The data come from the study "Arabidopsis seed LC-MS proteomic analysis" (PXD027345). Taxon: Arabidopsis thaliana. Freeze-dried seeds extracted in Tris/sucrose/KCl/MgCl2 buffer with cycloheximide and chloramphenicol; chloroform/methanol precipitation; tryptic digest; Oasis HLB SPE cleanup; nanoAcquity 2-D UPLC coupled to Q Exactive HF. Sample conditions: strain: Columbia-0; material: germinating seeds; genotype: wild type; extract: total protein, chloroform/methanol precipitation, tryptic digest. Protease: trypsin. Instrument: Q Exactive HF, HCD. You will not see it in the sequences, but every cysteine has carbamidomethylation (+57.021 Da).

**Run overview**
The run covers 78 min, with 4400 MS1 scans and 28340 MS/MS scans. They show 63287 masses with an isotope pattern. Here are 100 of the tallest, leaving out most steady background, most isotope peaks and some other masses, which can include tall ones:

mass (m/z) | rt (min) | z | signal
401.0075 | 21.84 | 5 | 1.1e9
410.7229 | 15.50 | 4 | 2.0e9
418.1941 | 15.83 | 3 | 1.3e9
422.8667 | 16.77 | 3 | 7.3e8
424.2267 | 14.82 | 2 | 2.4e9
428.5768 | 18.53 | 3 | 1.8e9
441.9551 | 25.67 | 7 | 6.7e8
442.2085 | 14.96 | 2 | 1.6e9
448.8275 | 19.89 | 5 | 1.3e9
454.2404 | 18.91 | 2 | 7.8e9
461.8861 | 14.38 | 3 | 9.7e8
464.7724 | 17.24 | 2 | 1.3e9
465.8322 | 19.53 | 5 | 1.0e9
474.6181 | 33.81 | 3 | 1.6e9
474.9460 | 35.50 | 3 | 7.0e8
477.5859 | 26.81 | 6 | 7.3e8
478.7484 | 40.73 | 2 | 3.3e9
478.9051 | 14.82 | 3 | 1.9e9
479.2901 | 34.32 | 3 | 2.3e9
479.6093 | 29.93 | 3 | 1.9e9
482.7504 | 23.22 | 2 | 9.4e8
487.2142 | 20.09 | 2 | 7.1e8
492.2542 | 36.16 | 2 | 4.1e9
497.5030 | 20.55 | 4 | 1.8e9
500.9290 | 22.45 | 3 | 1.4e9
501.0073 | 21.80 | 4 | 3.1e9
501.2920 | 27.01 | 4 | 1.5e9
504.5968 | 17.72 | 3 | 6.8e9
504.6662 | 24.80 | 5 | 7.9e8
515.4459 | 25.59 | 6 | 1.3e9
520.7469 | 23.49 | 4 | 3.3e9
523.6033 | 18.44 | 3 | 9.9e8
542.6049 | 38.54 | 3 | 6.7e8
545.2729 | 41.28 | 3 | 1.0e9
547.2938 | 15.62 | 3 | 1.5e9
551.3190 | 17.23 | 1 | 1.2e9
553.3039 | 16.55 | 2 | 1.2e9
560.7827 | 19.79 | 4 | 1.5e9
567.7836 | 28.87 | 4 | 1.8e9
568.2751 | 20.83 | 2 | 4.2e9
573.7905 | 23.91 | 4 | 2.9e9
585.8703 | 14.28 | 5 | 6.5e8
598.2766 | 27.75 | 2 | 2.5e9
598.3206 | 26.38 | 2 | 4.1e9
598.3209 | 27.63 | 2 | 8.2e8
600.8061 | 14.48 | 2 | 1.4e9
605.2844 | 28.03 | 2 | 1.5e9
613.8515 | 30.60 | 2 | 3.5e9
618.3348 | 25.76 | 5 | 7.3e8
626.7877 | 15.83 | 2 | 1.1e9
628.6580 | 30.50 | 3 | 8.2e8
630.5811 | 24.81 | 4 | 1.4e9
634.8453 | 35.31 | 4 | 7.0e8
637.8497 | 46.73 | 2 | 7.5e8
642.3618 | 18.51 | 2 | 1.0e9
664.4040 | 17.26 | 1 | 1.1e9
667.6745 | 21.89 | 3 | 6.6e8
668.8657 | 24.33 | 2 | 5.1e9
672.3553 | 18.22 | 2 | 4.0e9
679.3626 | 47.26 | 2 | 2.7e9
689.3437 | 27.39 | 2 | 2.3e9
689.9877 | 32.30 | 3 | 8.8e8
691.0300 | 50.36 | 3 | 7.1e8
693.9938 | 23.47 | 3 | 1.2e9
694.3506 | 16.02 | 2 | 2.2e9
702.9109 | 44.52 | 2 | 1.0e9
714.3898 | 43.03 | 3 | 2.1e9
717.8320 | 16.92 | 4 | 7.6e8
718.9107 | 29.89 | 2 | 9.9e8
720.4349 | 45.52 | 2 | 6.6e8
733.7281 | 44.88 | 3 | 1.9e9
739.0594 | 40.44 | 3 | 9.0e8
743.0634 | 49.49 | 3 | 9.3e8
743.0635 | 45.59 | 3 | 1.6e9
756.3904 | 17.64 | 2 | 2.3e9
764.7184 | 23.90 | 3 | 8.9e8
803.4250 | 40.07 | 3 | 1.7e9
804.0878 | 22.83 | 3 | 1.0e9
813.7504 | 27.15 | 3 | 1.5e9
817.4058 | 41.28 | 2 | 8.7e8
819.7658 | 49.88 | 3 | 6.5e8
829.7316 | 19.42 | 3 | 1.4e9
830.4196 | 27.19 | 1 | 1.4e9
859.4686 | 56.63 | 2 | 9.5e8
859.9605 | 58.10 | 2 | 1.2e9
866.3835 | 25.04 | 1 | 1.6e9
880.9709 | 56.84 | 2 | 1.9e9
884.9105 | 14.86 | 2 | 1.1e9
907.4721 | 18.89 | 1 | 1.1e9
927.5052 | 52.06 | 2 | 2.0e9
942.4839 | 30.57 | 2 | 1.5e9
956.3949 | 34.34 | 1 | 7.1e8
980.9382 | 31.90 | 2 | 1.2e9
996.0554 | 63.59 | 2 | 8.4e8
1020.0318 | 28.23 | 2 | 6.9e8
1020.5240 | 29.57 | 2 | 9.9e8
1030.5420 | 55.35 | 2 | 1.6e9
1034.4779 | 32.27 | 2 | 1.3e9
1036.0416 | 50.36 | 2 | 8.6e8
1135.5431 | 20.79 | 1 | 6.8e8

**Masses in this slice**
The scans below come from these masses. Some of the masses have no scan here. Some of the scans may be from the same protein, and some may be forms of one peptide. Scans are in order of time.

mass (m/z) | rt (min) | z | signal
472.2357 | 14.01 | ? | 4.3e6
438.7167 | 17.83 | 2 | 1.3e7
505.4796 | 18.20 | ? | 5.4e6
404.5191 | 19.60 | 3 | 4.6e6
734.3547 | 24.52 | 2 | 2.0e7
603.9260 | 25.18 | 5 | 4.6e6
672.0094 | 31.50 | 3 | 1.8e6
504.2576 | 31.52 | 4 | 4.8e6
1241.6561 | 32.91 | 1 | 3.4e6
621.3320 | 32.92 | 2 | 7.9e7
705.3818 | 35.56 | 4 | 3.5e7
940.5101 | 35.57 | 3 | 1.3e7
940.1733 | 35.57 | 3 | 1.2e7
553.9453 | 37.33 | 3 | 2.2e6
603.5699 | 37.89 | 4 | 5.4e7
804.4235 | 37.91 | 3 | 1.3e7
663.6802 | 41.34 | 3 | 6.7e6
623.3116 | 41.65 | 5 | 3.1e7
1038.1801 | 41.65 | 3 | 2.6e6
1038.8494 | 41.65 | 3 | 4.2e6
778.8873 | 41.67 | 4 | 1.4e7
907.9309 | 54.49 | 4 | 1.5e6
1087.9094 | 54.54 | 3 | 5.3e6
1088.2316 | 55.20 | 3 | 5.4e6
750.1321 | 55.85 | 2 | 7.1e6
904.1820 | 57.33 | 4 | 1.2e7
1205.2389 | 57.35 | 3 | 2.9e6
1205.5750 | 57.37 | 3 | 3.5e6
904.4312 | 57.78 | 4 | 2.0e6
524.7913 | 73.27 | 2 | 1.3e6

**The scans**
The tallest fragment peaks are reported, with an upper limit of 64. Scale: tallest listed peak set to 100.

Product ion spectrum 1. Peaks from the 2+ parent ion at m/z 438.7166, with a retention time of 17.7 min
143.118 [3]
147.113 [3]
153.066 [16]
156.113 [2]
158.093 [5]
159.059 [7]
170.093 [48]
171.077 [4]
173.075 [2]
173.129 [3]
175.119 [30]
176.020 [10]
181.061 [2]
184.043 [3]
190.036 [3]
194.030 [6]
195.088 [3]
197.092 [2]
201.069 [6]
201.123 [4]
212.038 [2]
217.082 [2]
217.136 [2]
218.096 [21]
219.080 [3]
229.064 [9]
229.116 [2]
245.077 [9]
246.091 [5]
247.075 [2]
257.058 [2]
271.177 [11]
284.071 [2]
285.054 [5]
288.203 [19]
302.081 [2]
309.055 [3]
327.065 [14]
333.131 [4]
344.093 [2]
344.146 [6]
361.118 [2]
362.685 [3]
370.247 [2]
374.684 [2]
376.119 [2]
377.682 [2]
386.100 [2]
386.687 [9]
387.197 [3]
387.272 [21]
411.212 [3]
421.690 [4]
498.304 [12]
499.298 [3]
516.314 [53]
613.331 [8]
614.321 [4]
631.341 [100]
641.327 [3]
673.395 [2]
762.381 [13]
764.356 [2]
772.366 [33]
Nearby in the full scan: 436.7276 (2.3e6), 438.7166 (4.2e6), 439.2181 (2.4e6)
ID: NMDEVLR (high, 99%)
From: 1-Cys peroxiredoxin PER1 (PER1, O04005)
Peak labels:
175.119 y_1
288.203 y_2
387.272 y_3
516.314 y_4
631.341 y_5
762.381 y_6
246.091 b_2
361.118 b_3
158.093 y_1-NH3
271.177 y_2-NH3
370.247 y_3-NH3
498.304 y_4-H2O
613.331 y_5-H2O
614.321 y_5-NH3
229.064 b_2-NH3
344.093 b_3-NH3
218.096 a_2
217.082 internal-DE-CO
219.080 internal-MD-CO
245.077 internal-DE
247.075 internal-MD
344.146 internal-DEV
376.119 internal-MDE

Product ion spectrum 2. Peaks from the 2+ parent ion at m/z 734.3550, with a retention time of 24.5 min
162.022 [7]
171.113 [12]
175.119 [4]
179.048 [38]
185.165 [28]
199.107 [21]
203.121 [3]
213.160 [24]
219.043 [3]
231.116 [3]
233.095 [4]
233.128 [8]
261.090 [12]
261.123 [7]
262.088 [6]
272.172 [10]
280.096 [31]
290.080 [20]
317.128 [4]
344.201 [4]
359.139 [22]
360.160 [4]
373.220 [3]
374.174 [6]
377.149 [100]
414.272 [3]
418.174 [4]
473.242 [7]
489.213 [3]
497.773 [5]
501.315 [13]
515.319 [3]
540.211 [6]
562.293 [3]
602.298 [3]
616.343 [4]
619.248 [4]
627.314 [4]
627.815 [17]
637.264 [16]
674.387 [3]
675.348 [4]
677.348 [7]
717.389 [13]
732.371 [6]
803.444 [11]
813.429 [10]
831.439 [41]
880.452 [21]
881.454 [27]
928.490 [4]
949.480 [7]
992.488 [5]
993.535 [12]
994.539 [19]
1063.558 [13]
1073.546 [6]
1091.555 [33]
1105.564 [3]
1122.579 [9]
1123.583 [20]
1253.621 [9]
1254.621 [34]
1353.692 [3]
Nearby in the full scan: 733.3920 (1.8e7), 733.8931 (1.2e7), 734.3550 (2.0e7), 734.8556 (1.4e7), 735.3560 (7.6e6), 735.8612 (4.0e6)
ID: KTLATCGVPYPTC (high, 99%)
From: Bifunctional inhibitor/lipid-transfer protein/seed storage 2S albumin superfamily protein (MXA21.17, Q9FF39)
Peak labels:
179.048 y_1
280.096 y_2
377.149 y_3
540.211 y_4
637.264 y_5
414.272 b_4
515.319 b_5
675.348 b_6
732.371 b_7
831.439 b_8
928.490 b_9
1091.555 b_10
262.088 y_2-H2O
359.139 y_3-H2O
619.248 y_5-H2O
813.429 b_8-H2O
1073.546 b_10-H2O
803.444 a_8
1063.558 a_10
171.113 internal-PT-CO
199.107 internal-PT
233.128 internal-PY-CO
261.123 internal-PY
317.128 internal-CGV
418.174 internal-TCGV
Another precursor seems to contribute: IVMELYTDKTPR (2+, m/z 733.39): y_1 175.119, b_2 213.160, y_2 272.172, b_3 344.201, y_3 373.220, b_4 473.242, y_4 501.315, y_5 616.343, y_6 717.389, y_7 880.452, y_8 993.535, y_9 1122.579, y_10 1253.621

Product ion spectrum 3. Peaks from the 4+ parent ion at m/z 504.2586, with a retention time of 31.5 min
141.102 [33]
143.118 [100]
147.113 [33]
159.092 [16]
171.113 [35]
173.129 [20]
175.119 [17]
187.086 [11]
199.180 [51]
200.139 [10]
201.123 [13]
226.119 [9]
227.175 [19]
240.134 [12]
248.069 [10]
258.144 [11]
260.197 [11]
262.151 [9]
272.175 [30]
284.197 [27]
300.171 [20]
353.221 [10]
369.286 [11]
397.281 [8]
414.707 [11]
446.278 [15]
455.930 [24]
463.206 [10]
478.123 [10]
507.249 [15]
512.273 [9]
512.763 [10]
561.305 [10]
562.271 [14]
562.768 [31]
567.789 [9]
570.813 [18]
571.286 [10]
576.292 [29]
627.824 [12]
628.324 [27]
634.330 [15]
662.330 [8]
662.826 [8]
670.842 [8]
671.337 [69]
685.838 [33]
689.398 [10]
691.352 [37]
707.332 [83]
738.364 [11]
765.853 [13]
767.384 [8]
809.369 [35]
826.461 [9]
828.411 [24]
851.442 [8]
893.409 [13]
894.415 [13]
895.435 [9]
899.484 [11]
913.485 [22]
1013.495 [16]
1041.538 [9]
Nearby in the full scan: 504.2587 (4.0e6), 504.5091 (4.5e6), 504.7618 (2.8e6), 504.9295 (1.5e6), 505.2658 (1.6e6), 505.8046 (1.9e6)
ID: LLGLSCDDVQSHKDWIK (high, 99%)
From: 1-Cys peroxiredoxin PER1 (PER1, O04005)
Peak labels:
147.113 y_1
260.197 y_2
446.278 y_3
561.305 y_4
689.398 y_5
826.461 y_6
913.485 y_7
1041.538 y_8
570.813 y_9 2+
628.324 y_10 2+
685.838 y_11 2+
765.853 y_12 2+
809.369 y_13 2+
894.415 y_15 2+
227.175 b_2
284.197 b_3
397.281 b_4
512.273 y_8-H2O 2+
512.763 y_8-NH3 2+
199.180 a_2
369.286 a_4
478.123 internal-SCDD
159.092 immonium W
Another precursor seems to contribute: AVSLQGQHGPFQSR (3+, m/z 504.60): b_2 171.113, y_1 175.119, b_3 258.144, y_2 262.151, y_5 634.330, y_6 691.352, y_7 828.411, y_9 1013.495

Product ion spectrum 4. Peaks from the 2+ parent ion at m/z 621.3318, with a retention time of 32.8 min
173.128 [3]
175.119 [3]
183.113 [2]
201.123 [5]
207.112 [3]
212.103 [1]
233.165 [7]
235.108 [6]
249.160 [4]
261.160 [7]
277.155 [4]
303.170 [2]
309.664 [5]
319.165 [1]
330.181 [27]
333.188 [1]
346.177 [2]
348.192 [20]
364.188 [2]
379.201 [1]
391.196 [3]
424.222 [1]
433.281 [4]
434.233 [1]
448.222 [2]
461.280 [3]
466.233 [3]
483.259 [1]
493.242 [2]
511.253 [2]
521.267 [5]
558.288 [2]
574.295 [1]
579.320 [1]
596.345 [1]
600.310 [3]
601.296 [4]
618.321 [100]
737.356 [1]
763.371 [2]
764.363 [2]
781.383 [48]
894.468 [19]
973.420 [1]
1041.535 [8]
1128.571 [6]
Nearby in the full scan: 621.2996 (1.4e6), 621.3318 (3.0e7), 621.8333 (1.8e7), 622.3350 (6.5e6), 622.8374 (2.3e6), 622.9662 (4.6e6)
ID: LSFLYPSTTGR (high, 99%)
From: 1-Cys peroxiredoxin PER1 (PER1, O04005)
Peak labels:
175.119 y_1
333.188 y_3
434.233 y_4
521.267 y_5
618.321 y_6
309.664 y_6 2+
781.383 y_7
391.196 y_7 2+
894.468 y_8
1041.535 y_9
1128.571 y_10
201.123 b_2
348.192 b_3
461.280 b_4
600.310 y_6-H2O
601.296 y_6-NH3
763.371 y_7-H2O
764.363 y_7-NH3
183.113 b_2-H2O
330.181 b_3-H2O
173.128 a_2
433.281 a_4
207.112 internal-SF-CO
233.165 internal-FL-CO
235.108 internal-SF
249.160 internal-LY-CO
261.160 internal-FL
277.155 internal-LY
424.222 internal-FLY
511.253 internal-SFLY

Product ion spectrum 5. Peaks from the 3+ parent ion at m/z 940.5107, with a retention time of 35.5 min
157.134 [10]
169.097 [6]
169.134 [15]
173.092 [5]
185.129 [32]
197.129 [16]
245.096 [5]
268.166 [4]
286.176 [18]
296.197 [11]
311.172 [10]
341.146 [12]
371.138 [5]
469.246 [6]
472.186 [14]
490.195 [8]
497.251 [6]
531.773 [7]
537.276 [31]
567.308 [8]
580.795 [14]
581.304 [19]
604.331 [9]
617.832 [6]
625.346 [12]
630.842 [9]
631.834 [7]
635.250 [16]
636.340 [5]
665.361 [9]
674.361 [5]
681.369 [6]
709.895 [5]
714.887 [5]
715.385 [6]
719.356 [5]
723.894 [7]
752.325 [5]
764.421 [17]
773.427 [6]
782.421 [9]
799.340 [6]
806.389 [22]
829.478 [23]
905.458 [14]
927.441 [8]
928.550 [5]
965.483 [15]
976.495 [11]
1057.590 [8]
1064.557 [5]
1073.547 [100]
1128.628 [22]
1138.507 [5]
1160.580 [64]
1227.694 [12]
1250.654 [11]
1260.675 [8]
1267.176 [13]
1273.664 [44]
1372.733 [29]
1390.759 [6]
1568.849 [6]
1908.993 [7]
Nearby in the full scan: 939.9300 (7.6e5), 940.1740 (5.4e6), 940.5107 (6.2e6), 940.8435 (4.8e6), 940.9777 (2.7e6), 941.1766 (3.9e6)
ID: IATPVNWKPDQPVVISPAVSDEEAKK isolated at M+1 (high, 99%)
From: 1-Cys peroxiredoxin PER1 (PER1, O04005)
Peak labels:
604.331 y_5
719.356 y_6
806.389 y_7
905.458 y_8
976.495 y_9
1073.547 y_10
537.276 y_10 2+
1160.580 y_11
580.795 y_11 2+
1273.664 y_12
1372.733 y_13
1568.849 y_15
1908.993 y_18
1267.176 y_23 2+
185.129 b_2
286.176 b_3
782.421 b_7
1250.654 b_11
674.361 b_12 2+
723.894 b_13 2+
773.427 b_14 2+
268.166 b_3-H2O
714.887 b_13-H2O 2+
157.134 a_2
169.097 internal-PA
169.134 internal-PV-CO
173.092 internal-AT
197.129 internal-PV
296.197 internal-PVV
311.172 internal-PVN
341.146 internal-PDQ
497.251 internal-PVNW
625.346 internal-PVNWK
636.340 internal-PDQPVV
715.385 b_13-H2O 2+ iso1

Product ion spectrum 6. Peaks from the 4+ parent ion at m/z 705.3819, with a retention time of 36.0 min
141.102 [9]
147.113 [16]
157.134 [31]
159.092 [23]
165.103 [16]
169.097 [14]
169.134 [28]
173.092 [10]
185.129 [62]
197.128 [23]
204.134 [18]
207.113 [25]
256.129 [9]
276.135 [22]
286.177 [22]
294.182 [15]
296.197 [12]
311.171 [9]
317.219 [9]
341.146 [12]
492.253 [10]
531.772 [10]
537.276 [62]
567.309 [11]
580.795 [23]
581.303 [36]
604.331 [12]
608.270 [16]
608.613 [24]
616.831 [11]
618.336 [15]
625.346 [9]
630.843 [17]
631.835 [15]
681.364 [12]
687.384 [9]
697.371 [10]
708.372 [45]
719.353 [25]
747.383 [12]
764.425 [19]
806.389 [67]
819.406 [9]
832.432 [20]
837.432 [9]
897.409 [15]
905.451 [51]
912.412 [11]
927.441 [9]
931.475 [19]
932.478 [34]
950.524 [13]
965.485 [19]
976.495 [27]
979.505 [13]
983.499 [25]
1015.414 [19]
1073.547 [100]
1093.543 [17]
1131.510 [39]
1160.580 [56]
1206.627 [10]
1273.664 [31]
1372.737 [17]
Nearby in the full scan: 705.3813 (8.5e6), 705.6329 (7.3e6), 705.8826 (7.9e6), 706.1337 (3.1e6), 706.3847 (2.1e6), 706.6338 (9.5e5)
ID: IATPVNWKPDQPVVISPAVSDEEAKK (fairly high, 90%)
From: 1-Cys peroxiredoxin PER1 (PER1, O04005)
Peak labels:
147.113 y_1
604.331 y_5
719.353 y_6
806.389 y_7
905.451 y_8
976.495 y_9
1073.547 y_10
537.276 y_10 2+
1160.580 y_11
580.795 y_11 2+
1273.664 y_12
1372.737 y_13
185.129 b_2
286.177 b_3
616.831 b_11-H2O 2+
764.425 b_14-H2O 2+
157.134 a_2
141.102 internal-PA-CO
169.097 internal-PA
169.134 internal-PV-CO
173.092 internal-AT
197.128 internal-PV
256.129 internal-SPA
296.197 internal-PVV
311.171 internal-PVN
341.146 internal-PDQ
625.346 internal-PVNWK
159.092 immonium W

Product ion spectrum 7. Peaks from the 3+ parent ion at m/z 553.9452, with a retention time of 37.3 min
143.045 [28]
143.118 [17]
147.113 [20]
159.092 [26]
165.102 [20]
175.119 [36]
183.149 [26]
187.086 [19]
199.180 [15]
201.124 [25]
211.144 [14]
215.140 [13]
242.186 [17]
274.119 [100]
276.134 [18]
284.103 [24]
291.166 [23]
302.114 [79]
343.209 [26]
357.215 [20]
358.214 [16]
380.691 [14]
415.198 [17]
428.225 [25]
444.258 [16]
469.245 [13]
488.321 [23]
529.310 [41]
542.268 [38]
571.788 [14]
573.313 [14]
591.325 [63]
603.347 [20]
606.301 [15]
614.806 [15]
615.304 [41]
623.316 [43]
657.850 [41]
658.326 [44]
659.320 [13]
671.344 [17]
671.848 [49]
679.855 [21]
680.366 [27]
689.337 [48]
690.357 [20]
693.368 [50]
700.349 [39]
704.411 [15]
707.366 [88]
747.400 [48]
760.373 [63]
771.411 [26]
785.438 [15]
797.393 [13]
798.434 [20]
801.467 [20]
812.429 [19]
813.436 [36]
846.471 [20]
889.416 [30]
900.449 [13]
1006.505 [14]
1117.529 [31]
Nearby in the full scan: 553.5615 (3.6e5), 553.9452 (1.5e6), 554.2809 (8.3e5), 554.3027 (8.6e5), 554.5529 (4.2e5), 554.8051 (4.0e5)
ID: DWIKDIEAFNHGSK (high, 99%)
From: 1-Cys peroxiredoxin PER1 (PER1, O04005)
Peak labels:
147.113 y_1
291.166 y_3
428.225 y_4
542.268 y_5
689.337 y_6
760.373 y_7
380.691 y_7 2+
889.416 y_8
1117.529 y_10
623.316 y_11 2+
679.855 y_12 2+
302.114 b_2
415.198 b_3
658.326 b_5
771.411 b_6
900.449 b_7
614.806 y_11-NH3 2+
671.344 y_12-NH3 2+
284.103 b_2-H2O
274.119 a_2
357.215 internal-IKD
159.092 immonium W

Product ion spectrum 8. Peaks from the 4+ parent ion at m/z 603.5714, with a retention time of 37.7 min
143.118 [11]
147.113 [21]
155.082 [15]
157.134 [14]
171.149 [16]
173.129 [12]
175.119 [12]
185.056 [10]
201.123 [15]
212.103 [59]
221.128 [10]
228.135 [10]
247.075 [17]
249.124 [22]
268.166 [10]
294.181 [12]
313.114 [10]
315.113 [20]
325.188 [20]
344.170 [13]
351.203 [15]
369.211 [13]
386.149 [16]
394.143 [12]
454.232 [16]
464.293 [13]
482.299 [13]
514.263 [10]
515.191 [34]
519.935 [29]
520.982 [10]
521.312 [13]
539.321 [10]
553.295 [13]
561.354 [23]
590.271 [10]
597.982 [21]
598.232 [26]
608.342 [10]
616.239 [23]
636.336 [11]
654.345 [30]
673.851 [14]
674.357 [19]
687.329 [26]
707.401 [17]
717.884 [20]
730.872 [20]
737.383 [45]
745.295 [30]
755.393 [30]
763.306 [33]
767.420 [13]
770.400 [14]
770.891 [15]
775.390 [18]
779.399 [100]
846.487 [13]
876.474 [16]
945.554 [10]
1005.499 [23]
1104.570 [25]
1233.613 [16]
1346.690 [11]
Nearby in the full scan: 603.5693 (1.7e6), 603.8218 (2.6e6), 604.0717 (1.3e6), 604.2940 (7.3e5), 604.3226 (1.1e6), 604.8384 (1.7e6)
ID: PGITLGDTVPNLEVETTHDKFK (high, 99%)
From: 1-Cys peroxiredoxin PER1 (PER1, O04005)
Peak labels:
147.113 y_1
294.181 y_2
674.357 y_5
1005.499 y_8
1104.570 y_9
1233.613 y_10
1346.690 y_11
673.851 y_11 2+
730.872 y_12 2+
779.399 y_13 2+
519.935 y_13 3+
155.082 b_2
268.166 b_3
369.211 b_4
482.299 b_5
539.321 b_6
654.345 b_7
755.393 b_8
770.400 y_13-H2O 2+
770.891 y_13-NH3 2+
351.203 b_4-H2O
521.312 b_6-H2O
636.336 b_7-H2O
737.383 b_8-H2O
173.129 internal-TV-CO
201.123 internal-TV
212.103 internal-PN
228.135 internal-NL
325.188 internal-PNL
454.232 internal-PNLE
553.295 internal-PNLEV

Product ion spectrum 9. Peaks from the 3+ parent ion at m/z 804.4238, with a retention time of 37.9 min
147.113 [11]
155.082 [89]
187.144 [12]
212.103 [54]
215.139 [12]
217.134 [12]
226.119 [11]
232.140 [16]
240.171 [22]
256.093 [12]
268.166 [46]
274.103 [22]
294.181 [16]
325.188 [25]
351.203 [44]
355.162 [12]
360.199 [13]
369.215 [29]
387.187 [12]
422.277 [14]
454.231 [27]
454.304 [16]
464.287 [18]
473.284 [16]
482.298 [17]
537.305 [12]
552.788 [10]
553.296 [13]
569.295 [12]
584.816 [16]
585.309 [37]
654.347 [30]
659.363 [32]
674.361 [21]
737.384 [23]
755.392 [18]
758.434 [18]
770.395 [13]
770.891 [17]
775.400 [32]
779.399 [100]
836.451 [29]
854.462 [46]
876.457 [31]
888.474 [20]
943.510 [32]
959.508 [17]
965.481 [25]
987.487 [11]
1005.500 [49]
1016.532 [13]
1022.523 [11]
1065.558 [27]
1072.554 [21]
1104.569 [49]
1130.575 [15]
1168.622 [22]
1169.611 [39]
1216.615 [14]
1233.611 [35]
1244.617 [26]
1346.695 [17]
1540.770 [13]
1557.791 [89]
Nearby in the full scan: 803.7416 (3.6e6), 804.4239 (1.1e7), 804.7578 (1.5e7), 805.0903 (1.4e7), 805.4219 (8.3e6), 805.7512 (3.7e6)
Same neutral mass as scan 8, in a different charge state and at about the same time. Recurring here: that scan's y_1, y_2, y_5, y_8, y_9, y_10, y_11 and y_13 2+.
ID: PGITLGDTVPNLEVETTHDKFK (high, 99%)
From: 1-Cys peroxiredoxin PER1 (PER1, O04005)
Peak labels:
147.113 y_1
294.181 y_2
422.277 y_3
537.305 y_4
674.361 y_5
876.457 y_7
1005.500 y_8
1104.569 y_9
552.788 y_9 2+
1233.611 y_10
1346.695 y_11
1557.791 y_13
779.399 y_13 2+
965.481 y_17 2+
1072.554 y_19 2+
155.082 b_2
268.166 b_3
369.215 b_4
482.298 b_5
654.347 b_7
755.392 b_8
854.462 b_9
1065.558 b_11
987.487 y_8-H2O
1540.770 y_13-NH3
770.395 y_13-H2O 2+
770.891 y_13-NH3 2+
351.203 b_4-H2O
464.287 b_5-H2O
737.384 b_8-H2O
836.451 b_9-H2O
240.171 a_3
454.304 a_5
187.144 internal-IT-CO
215.139 internal-IT
256.093 internal-GDT-H2O
274.103 internal-GDT
325.188 internal-PNL
387.187 internal-TLGD
454.231 internal-PNLE
553.296 internal-PNLEV
Another precursor seems to contribute: NPRPFYLAGNNPQGQVWLQGR (3+, m/z 804.75): b_2 212.103, y_2 232.140, y_3 360.199, y_4 473.284, y_5 659.363, y_6 758.434, b_7 888.474, y_8 943.510, b_8 959.508, b_9 1016.532, b_10 1130.575, y_10 1168.622, b_11 1244.617

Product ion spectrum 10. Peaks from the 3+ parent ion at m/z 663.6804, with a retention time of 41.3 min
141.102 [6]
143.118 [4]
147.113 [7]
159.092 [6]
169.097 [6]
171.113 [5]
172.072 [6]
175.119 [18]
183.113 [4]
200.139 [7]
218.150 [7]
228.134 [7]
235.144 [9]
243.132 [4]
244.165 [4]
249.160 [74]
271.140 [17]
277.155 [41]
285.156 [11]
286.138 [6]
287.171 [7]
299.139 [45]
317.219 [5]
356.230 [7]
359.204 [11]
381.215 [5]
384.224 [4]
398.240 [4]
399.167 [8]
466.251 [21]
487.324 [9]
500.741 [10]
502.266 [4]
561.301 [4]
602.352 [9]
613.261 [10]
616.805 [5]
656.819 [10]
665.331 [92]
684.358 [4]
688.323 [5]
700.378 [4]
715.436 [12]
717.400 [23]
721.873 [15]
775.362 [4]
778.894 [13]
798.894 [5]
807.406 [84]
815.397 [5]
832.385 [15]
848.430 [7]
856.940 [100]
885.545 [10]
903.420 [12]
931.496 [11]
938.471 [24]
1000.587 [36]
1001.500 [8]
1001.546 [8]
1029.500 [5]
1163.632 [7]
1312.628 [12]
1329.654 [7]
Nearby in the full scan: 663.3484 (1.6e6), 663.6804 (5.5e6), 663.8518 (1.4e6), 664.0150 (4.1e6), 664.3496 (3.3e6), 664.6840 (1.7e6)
ID: IYVGNLPWDVDSGRLER (high, 99%)
From: RNA-binding protein CP31B, chloroplastic (CP31B, Q9FGS0)
Peak labels:
175.119 y_1
717.400 y_6
359.204 y_6 2+
931.496 y_8
466.251 y_8 2+
616.805 y_10 2+
1329.654 y_11
665.331 y_11 2+
721.873 y_12 2+
778.894 y_13 2+
807.406 y_14 2+
856.940 y_15 2+
938.471 y_16 2+
277.155 b_2
700.378 y_6-NH3
815.397 y_7-NH3
1029.500 y_9-NH3
1312.628 y_11-NH3
656.819 y_11-NH3 2+
798.894 y_14-NH3 2+
848.430 y_15-NH3 2+
249.160 a_2
172.072 internal-GN
200.139 internal-NL-CO
228.134 internal-NL
243.132 internal-LE
271.140 internal-VGN
285.156 internal-GNL
384.224 internal-VGNL
399.167 internal-PWD
613.261 internal-PWDVD
159.092 immonium W

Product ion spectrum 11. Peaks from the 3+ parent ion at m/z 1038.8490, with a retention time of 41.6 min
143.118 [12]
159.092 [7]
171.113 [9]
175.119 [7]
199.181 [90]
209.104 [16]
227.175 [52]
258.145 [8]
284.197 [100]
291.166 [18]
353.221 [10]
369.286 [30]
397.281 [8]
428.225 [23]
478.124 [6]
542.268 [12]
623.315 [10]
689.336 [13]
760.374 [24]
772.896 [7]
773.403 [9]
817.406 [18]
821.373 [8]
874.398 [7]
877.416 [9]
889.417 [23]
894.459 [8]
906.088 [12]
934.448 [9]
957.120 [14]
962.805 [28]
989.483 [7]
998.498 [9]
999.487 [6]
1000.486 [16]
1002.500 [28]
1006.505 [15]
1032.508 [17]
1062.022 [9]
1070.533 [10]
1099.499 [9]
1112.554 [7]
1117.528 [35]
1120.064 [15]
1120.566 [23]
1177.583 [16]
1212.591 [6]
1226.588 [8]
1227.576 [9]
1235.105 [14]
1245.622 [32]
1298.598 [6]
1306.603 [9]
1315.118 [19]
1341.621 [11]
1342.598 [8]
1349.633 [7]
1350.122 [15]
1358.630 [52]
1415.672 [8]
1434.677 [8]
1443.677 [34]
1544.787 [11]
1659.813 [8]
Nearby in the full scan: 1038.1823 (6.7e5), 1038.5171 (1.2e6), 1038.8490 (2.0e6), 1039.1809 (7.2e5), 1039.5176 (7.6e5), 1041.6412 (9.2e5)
ID: LLGLSCDDVQSHKDWIKDIEAFNHGSK isolated at M+2 (high, 99%)
From: 1-Cys peroxiredoxin PER1 (PER1, O04005)
Peak labels:
291.166 y_3
428.225 y_4
542.268 y_5
689.336 y_6
760.374 y_7
889.417 y_8
1002.500 y_9
1117.528 y_10
1245.622 y_11
623.315 y_11 2+
1544.787 y_13
772.896 y_13 2+
1659.813 y_14
894.459 y_15 2+
1006.505 y_17 2+
1070.533 y_18 2+
1120.064 y_19 2+
1177.583 y_20 2+
1235.105 y_21 2+
1315.118 y_22 2+
1358.630 y_23 2+
1443.677 y_25 2+
1000.486 y_26 3+
227.175 b_2
284.197 b_3
397.281 b_4
874.398 b_8
934.448 b_16 2+
998.498 b_17 2+
1112.554 b_19 2+
1212.591 b_21 2+
1062.022 y_18-NH3 2+
1226.588 y_21-NH3 2+
1306.603 y_22-NH3 2+
1350.122 y_23-NH3 2+
1434.677 y_25-H2O 2+
199.181 a_2
369.286 a_4
1032.508 p-NH3 3+
143.118 internal-LG-CO
171.113 internal-LG
258.145 internal-GLS
478.124 internal-SCDD
159.092 immonium W
773.403 y_13 2+ iso1
1120.566 y_19 2+ iso1

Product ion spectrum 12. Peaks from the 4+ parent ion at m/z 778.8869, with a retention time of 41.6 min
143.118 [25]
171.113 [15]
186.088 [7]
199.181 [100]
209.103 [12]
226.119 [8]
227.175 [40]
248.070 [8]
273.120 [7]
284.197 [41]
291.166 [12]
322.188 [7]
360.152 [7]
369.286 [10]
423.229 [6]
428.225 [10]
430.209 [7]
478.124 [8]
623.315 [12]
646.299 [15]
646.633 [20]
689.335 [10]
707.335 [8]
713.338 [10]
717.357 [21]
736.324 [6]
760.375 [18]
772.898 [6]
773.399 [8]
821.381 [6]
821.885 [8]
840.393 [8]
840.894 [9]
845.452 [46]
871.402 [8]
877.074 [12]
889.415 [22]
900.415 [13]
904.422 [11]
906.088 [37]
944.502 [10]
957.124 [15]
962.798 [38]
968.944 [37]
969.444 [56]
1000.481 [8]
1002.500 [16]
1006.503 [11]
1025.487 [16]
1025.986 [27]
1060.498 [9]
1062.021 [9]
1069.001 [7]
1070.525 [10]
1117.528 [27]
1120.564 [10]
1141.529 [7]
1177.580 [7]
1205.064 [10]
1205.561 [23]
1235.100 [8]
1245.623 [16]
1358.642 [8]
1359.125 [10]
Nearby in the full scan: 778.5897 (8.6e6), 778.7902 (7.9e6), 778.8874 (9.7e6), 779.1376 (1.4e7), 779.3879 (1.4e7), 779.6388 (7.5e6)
Relative to scan 3, this peptide measures about 1098.51 Da heavier. Recurring here: that scan's b_2 and b_3. Moved by the same mass, divided by the ion's charge: that scan's y_1 to 1245.623 (y_11 here), y_10 2+ to 1177.580 (y_20 2+ here), y_11 2+ to 1235.100 (y_21 2+ here).
ID: LLGLSCDDVQSHKDWIKDIEAFNHGSK (high, 99%)
From: 1-Cys peroxiredoxin PER1 (PER1, O04005)
Peak labels:
291.166 y_3
428.225 y_4
689.335 y_6
760.375 y_7
889.415 y_8
1002.500 y_9
1117.528 y_10
1245.623 y_11
623.315 y_11 2+
772.898 y_13 2+
1006.503 y_17 2+
1070.525 y_18 2+
1177.580 y_20 2+
1235.100 y_21 2+
877.074 y_22 3+
906.088 y_23 3+
1000.481 y_26 3+
227.175 b_2
284.197 b_3
871.402 y_8-H2O
1062.021 y_18-NH3 2+
199.181 a_2
143.118 internal-LG-CO
171.113 internal-LG
248.070 internal-SC
430.209 internal-KDW
478.124 internal-SCDD
773.399 y_13 2+ iso1

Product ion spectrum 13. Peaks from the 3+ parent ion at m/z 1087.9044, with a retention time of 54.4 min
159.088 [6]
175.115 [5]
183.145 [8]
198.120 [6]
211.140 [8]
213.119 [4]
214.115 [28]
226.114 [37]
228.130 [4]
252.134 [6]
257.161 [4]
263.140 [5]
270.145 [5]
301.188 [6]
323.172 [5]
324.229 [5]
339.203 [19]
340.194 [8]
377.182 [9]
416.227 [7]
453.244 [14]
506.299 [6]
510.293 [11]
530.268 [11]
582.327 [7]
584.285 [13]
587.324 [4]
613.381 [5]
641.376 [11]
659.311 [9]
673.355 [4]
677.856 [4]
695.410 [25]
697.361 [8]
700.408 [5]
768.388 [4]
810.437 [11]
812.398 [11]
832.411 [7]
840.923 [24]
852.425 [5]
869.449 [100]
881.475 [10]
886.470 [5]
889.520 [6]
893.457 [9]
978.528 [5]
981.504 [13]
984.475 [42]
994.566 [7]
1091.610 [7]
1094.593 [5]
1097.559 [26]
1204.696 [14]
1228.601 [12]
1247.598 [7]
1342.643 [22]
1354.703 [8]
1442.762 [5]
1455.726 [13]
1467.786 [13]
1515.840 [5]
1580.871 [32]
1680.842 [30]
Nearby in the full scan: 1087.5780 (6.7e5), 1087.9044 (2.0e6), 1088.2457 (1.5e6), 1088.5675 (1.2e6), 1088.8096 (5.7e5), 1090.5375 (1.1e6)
ID: VNYPIIADPNKEIIPQLNMIDPIENGPSR isolated at M+1 (high, 99%)
From: 1-Cys peroxiredoxin PER1 (PER1, O04005)
Peak labels:
416.227 y_4
530.268 y_5
659.311 y_6
869.449 y_8
984.475 y_9
1228.601 y_11
1342.643 y_12
1455.726 y_13
1680.842 y_15
840.923 y_15 2+
1442.762 y_26 2+
377.182 b_3
587.324 b_5
700.408 b_6
886.470 b_8
1097.559 b_10
1354.703 b_12
677.856 b_12 2+
1467.786 b_13
1580.871 b_14
852.425 y_8-NH3
832.411 y_15-NH3 2+
324.229 internal-PII
339.203 internal-IPQ
453.244 internal-PQLN
510.293 internal-PIIAD
582.327 internal-PNKEI
584.285 internal-PQLNM
695.410 internal-PNKEII

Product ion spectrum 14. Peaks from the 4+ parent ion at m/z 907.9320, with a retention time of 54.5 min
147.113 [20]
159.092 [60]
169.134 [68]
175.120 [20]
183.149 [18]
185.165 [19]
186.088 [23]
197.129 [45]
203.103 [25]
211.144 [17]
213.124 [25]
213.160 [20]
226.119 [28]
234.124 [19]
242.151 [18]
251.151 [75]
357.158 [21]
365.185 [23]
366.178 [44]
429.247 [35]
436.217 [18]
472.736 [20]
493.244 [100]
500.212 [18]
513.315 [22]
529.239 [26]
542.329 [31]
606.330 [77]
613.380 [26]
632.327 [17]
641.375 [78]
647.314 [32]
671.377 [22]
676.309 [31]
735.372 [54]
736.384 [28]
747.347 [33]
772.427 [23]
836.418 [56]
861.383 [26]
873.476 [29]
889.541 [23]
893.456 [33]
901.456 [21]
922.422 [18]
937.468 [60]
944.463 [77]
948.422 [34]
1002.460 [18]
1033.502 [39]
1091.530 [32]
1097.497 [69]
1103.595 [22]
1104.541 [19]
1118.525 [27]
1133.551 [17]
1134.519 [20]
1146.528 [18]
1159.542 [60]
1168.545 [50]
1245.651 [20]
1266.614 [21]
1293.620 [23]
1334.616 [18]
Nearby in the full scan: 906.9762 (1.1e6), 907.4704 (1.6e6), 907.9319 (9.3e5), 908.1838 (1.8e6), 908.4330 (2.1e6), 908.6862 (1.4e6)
ID: LHDYFANSWTVLFSHPGDFTPVCTTELGAM(+15.99)AK (high, 99%)
From: 1-Cys peroxiredoxin PER1 (PER1, O04005)
Peak labels:
147.113 y_1
365.185 y_3
493.244 y_5
606.330 y_6
735.372 y_7
836.418 y_8
937.468 y_9
1097.497 y_10
1293.620 y_12
647.314 y_12 2+
251.151 b_2
366.178 b_3
529.239 b_4
676.309 b_5
747.347 b_6
861.383 b_7
948.422 b_8
1334.616 b_11
1168.545 b_20 2+
1266.614 b_22 2+
429.247 y_5-CH4SO
542.329 y_6-CH4SO
671.377 y_7-CH4SO
1033.502 y_10-CH4SO
1159.542 b_20-H2O 2+
169.134 internal-PV-CO
185.165 internal-VL-CO
186.088 internal-AN
197.129 internal-PV
203.103 internal-TT
213.160 internal-VL
242.151 internal-LGA
357.158 internal-PVC
159.092 immonium W

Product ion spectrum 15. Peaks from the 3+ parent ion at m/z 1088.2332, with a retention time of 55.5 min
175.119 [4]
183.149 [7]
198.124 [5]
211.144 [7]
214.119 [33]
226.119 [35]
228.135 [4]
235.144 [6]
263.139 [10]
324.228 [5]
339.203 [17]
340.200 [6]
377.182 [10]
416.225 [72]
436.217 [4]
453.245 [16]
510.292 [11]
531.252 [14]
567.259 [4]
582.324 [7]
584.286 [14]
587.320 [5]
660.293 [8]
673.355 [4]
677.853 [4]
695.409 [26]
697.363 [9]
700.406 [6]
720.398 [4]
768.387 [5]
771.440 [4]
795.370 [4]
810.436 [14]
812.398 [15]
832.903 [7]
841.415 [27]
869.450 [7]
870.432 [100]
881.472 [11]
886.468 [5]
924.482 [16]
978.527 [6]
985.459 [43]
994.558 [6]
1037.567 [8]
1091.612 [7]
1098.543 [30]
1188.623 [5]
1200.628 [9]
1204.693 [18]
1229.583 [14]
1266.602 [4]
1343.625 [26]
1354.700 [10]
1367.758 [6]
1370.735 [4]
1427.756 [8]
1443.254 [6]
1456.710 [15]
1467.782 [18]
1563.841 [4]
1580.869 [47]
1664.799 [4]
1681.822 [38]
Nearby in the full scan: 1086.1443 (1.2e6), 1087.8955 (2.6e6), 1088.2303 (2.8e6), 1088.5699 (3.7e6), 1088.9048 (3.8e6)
ID: VNYPIIADPNKEIIPQLNMIDPIEN(+0.98)GPSR isolated at M+1 (fairly high, 90%)
From: 1-Cys peroxiredoxin PER1 (PER1, O04005)
Peak labels:
175.119 y_1
416.225 y_4
531.252 y_5
660.293 y_6
870.432 y_8
985.459 y_9
1098.543 y_10
1229.583 y_11
1343.625 y_12
1456.710 y_13
1681.822 y_15
841.415 y_15 2+
1188.623 y_21 2+
1443.254 y_26 2+
214.119 b_2
377.182 b_3
587.320 b_5
700.406 b_6
771.440 b_7
886.468 b_8
1354.700 b_12
677.853 b_12 2+
1467.782 b_13
1580.869 b_14
1664.799 y_15-NH3
832.903 y_15-NH3 2+
1563.841 b_14-NH3
183.149 internal-PI-CO
198.124 internal-PQ-CO
211.144 internal-PI
226.119 internal-PQ
228.135 internal-LN
324.228 internal-PII
339.203 internal-IPQ
340.200 internal-PNK
453.245 internal-PQLN
510.292 internal-PIIAD
582.324 internal-PNKEI
584.286 internal-PQLNM
695.409 internal-PNKEII

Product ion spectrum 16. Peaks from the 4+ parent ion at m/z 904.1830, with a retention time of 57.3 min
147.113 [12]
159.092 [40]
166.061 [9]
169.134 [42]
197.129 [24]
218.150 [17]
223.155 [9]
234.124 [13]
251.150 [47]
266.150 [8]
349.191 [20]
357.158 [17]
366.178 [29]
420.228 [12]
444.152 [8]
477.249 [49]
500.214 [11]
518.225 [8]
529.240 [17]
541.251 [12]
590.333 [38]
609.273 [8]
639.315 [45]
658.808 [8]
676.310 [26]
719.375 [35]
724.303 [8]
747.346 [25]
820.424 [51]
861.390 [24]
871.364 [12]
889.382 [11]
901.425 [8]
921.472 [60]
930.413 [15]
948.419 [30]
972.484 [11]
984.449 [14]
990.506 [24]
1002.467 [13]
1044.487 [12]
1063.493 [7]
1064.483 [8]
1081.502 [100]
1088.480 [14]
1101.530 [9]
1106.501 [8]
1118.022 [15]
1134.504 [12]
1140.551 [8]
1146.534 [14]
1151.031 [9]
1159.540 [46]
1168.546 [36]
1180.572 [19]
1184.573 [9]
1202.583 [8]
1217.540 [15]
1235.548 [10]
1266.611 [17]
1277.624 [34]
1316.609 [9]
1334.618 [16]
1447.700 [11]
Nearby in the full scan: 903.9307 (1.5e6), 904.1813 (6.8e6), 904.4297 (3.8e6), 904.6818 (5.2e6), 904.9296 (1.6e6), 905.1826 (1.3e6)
ID: LHDYFANSWTVLFSHPGDFTPVCTTELGAMAK isolated at M+1 (high, 99%)
From: 1-Cys peroxiredoxin PER1 (PER1, O04005)
Peak labels:
147.113 y_1
218.150 y_2
349.191 y_3
420.228 y_4
477.249 y_5
590.333 y_6
719.375 y_7
820.424 y_8
921.472 y_9
1081.502 y_10
541.251 y_10 2+
1180.572 y_11
1277.624 y_12
639.315 y_12 2+
251.150 b_2
366.178 b_3
529.240 b_4
676.310 b_5
747.346 b_6
861.390 b_7
948.419 b_8
1134.504 b_9
1235.548 b_10
1334.618 b_11
1447.700 b_12
1044.487 b_18 2+
1118.022 b_19 2+
1168.546 b_20 2+
1266.611 b_22 2+
1063.493 y_10-H2O
1064.483 y_10-NH3
930.413 b_8-H2O
1217.540 b_10-H2O
609.273 b_10-H2O 2+
1316.609 b_11-H2O
658.808 b_11-H2O 2+
901.425 b_15-NH3 2+
1159.540 b_20-H2O 2+
223.155 a_2
1106.501 a_9
169.134 internal-PV-CO
197.129 internal-PV
357.158 internal-PVC
518.225 internal-PGDFT
159.092 immonium W

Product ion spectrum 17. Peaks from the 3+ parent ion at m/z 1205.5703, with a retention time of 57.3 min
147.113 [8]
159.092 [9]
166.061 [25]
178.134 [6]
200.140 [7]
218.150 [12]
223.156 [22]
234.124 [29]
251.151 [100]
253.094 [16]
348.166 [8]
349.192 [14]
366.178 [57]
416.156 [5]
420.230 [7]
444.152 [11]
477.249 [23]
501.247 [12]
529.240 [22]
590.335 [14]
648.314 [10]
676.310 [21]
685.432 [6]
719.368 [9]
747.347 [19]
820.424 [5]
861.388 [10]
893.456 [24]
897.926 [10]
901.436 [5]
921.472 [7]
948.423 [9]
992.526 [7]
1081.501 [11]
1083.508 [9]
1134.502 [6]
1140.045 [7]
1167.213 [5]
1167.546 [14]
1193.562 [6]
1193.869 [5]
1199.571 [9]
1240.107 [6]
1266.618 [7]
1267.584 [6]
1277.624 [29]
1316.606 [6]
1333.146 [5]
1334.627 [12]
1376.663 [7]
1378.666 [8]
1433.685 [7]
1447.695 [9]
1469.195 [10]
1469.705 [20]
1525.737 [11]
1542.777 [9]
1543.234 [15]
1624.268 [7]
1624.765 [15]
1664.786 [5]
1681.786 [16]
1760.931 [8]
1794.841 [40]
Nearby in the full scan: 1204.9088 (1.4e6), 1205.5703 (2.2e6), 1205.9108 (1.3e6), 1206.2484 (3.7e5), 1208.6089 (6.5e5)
ID: LHDYFANSWTVLFSHPGDFTPVCTTELGAMAK isolated at M+2 (high, 99%)
From: 1-Cys peroxiredoxin PER1 (PER1, O04005)
Peak labels:
147.113 y_1
218.150 y_2
349.192 y_3
420.230 y_4
477.249 y_5
590.335 y_6
820.424 y_8
921.472 y_9
1081.501 y_10
1277.624 y_12
1378.666 y_13
1525.737 y_14
1794.841 y_17
897.926 y_17 2+
1083.508 y_20 2+
1140.045 y_21 2+
1240.107 y_23 2+
1333.146 y_24 2+
1376.663 y_25 2+
1433.685 y_26 2+
1469.195 y_27 2+
1624.268 y_29 2+
1167.213 y_31 3+
251.151 b_2
366.178 b_3
529.240 b_4
676.310 b_5
747.347 b_6
861.388 b_7
948.423 b_8
1134.502 b_9
1334.627 b_11
1447.695 b_12
200.140 y_2-H2O
348.166 b_3-H2O
1316.606 b_11-H2O
1664.786 b_14-NH3
223.156 a_2
501.247 a_4
648.314 a_5
253.094 internal-HD
416.156 internal-HDY
159.092 immonium W
1167.546 y_31 3+ iso1
1469.705 y_27 2+ iso1
1624.765 y_29 2+ iso1

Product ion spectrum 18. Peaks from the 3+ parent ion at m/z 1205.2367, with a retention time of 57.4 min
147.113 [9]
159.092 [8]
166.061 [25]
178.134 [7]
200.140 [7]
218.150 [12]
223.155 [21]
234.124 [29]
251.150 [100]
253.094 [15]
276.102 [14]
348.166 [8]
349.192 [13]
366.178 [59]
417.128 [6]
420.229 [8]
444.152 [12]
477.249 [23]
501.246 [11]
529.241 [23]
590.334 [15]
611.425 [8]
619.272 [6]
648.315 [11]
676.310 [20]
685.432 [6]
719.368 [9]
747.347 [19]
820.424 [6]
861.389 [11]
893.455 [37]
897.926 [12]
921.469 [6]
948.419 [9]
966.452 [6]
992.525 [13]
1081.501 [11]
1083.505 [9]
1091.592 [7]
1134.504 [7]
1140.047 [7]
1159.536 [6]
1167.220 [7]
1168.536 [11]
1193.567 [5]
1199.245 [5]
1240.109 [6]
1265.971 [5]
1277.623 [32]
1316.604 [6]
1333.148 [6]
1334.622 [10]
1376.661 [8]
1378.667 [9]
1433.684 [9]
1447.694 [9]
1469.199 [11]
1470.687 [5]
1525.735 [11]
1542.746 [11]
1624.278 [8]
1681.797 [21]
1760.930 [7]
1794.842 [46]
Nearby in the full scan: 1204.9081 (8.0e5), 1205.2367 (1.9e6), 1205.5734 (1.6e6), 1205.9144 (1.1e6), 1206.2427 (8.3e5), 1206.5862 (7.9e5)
ID: LHDYFANSWTVLFSHPGDFTPVCTTELGAMAK isolated at M+1 (high, 99%)
From: 1-Cys peroxiredoxin PER1 (PER1, O04005)
Peak labels:
147.113 y_1
218.150 y_2
349.192 y_3
420.229 y_4
477.249 y_5
590.334 y_6
820.424 y_8
921.469 y_9
1081.501 y_10
1277.623 y_12
1378.667 y_13
1525.735 y_14
1794.842 y_17
897.926 y_17 2+
966.452 y_18 2+
1083.505 y_20 2+
1140.047 y_21 2+
1240.109 y_23 2+
1333.148 y_24 2+
1376.661 y_25 2+
1433.684 y_26 2+
1469.199 y_27 2+
1542.746 y_28 2+
1624.278 y_29 2+
251.150 b_2
366.178 b_3
529.241 b_4
676.310 b_5
747.347 b_6
861.389 b_7
948.419 b_8
1134.504 b_9
1334.622 b_11
1447.694 b_12
1681.797 b_14
1168.536 b_20 2+
200.140 y_2-H2O
348.166 b_3-H2O
1316.604 b_11-H2O
1159.536 b_20-H2O 2+
223.155 a_2
501.246 a_4
648.315 a_5
253.094 internal-HD
159.092 immonium W

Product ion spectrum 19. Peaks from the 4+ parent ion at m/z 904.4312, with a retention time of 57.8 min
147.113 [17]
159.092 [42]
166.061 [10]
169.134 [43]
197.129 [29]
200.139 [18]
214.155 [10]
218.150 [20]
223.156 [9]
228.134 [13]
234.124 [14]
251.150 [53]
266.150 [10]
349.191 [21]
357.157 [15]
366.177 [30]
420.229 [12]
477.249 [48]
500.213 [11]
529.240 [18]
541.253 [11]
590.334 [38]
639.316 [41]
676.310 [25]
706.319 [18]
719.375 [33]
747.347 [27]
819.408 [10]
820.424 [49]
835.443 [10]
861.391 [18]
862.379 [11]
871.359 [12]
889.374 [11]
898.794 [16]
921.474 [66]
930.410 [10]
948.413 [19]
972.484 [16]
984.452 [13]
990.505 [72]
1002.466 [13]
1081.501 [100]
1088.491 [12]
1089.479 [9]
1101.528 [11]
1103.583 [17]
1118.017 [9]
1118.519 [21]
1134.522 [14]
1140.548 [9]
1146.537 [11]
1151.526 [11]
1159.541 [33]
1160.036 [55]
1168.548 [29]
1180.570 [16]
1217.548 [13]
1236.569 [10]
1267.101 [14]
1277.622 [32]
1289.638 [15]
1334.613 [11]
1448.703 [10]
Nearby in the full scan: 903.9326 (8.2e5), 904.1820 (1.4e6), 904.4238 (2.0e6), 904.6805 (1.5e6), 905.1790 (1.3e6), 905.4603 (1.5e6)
ID: LHDYFANSWTVLFSHPGDFTPVCTTELGAMAK isolated at M+2 (high, 99%)
From: 1-Cys peroxiredoxin PER1 (PER1, O04005)
Peak labels:
147.113 y_1
218.150 y_2
349.191 y_3
420.229 y_4
477.249 y_5
590.334 y_6
719.375 y_7
820.424 y_8
921.474 y_9
1081.501 y_10
541.253 y_10 2+
1180.570 y_11
1277.622 y_12
639.316 y_12 2+
251.150 b_2
366.177 b_3
529.240 b_4
676.310 b_5
747.347 b_6
861.391 b_7
948.413 b_8
1334.613 b_11
1118.017 b_19 2+
1168.548 b_20 2+
200.139 y_2-H2O
930.410 b_8-H2O
1217.548 b_10-H2O
1159.541 b_20-H2O 2+
1160.036 b_20-NH3 2+
223.156 a_2
169.134 internal-PV-CO
197.129 internal-PV
357.157 internal-PVC
159.092 immonium W
1118.519 b_19 2+ iso1

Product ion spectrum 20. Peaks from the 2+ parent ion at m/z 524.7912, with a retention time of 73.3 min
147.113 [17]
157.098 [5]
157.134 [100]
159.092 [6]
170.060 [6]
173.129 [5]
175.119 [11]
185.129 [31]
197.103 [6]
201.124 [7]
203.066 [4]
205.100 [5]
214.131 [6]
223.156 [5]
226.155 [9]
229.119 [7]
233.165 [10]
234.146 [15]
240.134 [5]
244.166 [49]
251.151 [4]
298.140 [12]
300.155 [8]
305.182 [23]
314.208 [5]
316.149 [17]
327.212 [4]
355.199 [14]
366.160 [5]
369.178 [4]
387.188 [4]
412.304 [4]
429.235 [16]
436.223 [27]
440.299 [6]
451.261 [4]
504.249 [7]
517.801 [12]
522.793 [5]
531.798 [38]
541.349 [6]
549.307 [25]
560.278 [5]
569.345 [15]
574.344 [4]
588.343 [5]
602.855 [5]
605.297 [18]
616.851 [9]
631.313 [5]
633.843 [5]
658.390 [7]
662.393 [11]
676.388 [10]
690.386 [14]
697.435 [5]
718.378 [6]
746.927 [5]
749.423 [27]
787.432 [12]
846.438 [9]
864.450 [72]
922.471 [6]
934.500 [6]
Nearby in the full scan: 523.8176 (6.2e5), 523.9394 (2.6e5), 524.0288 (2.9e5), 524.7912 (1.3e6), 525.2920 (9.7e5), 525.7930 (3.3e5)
ID: ALDSLLMASK (high, 99%)
From: 1-Cys peroxiredoxin PER1 (PER1, O04005)
Peak labels:
147.113 y_1
234.146 y_2
305.182 y_3
436.223 y_4
549.307 y_5
662.393 y_6
749.423 y_7
864.450 y_8
185.129 b_2
300.155 b_3
387.188 b_4
846.438 y_8-H2O
369.178 b_4-H2O
157.134 a_2
173.129 internal-SL-CO
201.124 internal-SL
203.066 internal-DS
229.119 internal-LD
298.140 internal-LDS-H2O
314.208 internal-SLL
316.149 internal-LDS
429.235 internal-LDSL

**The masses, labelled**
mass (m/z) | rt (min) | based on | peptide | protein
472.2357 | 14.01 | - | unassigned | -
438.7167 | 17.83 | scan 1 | NMDEVLR | PER1
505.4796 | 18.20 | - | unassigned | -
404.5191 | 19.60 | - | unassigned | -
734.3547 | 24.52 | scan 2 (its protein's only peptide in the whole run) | KTLATCGVPYPTC | MXA21.17 (rests on one peptide)
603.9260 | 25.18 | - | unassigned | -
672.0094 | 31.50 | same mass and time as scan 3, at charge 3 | LLGLSCDDVQSHKDWIK | PER1
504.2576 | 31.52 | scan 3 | LLGLSCDDVQSHKDWIK | PER1
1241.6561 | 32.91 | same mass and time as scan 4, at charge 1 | LSFLYPSTTGR | PER1
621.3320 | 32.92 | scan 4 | LSFLYPSTTGR | PER1
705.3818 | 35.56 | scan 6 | IATPVNWKPDQPVVISPAVSDEEAKK | PER1
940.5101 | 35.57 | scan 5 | IATPVNWKPDQPVVISPAVSDEEAKK isolated at M+1 | PER1
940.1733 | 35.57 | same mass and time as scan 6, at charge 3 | IATPVNWKPDQPVVISPAVSDEEAKK | PER1
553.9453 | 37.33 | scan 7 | DWIKDIEAFNHGSK | PER1
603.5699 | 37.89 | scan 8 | PGITLGDTVPNLEVETTHDKFK | PER1
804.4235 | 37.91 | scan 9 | PGITLGDTVPNLEVETTHDKFK | PER1
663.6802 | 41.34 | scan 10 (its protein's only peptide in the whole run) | IYVGNLPWDVDSGRLER | CP31B (rests on one peptide)
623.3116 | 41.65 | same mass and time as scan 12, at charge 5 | LLGLSCDDVQSHKDWIKDIEAFNHGSK | PER1
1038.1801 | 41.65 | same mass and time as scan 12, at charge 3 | LLGLSCDDVQSHKDWIKDIEAFNHGSK | PER1
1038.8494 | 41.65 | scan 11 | LLGLSCDDVQSHKDWIKDIEAFNHGSK isolated at M+2 | PER1
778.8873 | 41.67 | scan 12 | LLGLSCDDVQSHKDWIKDIEAFNHGSK | PER1
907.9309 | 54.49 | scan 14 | LHDYFANSWTVLFSHPGDFTPVCTTELGAM(+15.99)AK | PER1
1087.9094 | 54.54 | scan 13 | VNYPIIADPNKEIIPQLNMIDPIENGPSR isolated at M+1 | PER1
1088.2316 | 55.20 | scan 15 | VNYPIIADPNKEIIPQLNMIDPIEN(+0.98)GPSR isolated at M+1 | PER1
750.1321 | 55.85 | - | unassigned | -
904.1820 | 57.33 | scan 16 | LHDYFANSWTVLFSHPGDFTPVCTTELGAMAK isolated at M+1 | PER1
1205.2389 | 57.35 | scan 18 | LHDYFANSWTVLFSHPGDFTPVCTTELGAMAK isolated at M+1 | PER1
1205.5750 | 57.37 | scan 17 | LHDYFANSWTVLFSHPGDFTPVCTTELGAMAK isolated at M+2 | PER1
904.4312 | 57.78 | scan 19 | LHDYFANSWTVLFSHPGDFTPVCTTELGAMAK isolated at M+2 | PER1
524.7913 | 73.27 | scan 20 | ALDSLLMASK | PER1

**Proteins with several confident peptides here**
- Scans 1, 3, 4, 5, 6, 7, 8, 9, 11, 12, 13, 14, 15, 16, 17, 18, 19 and 20: 10 peptides of 1-Cys peroxiredoxin PER1 (PER1, O04005). These scans cover residues 2-55, 67-122, 135-162 and 167-192 of its 216 residues.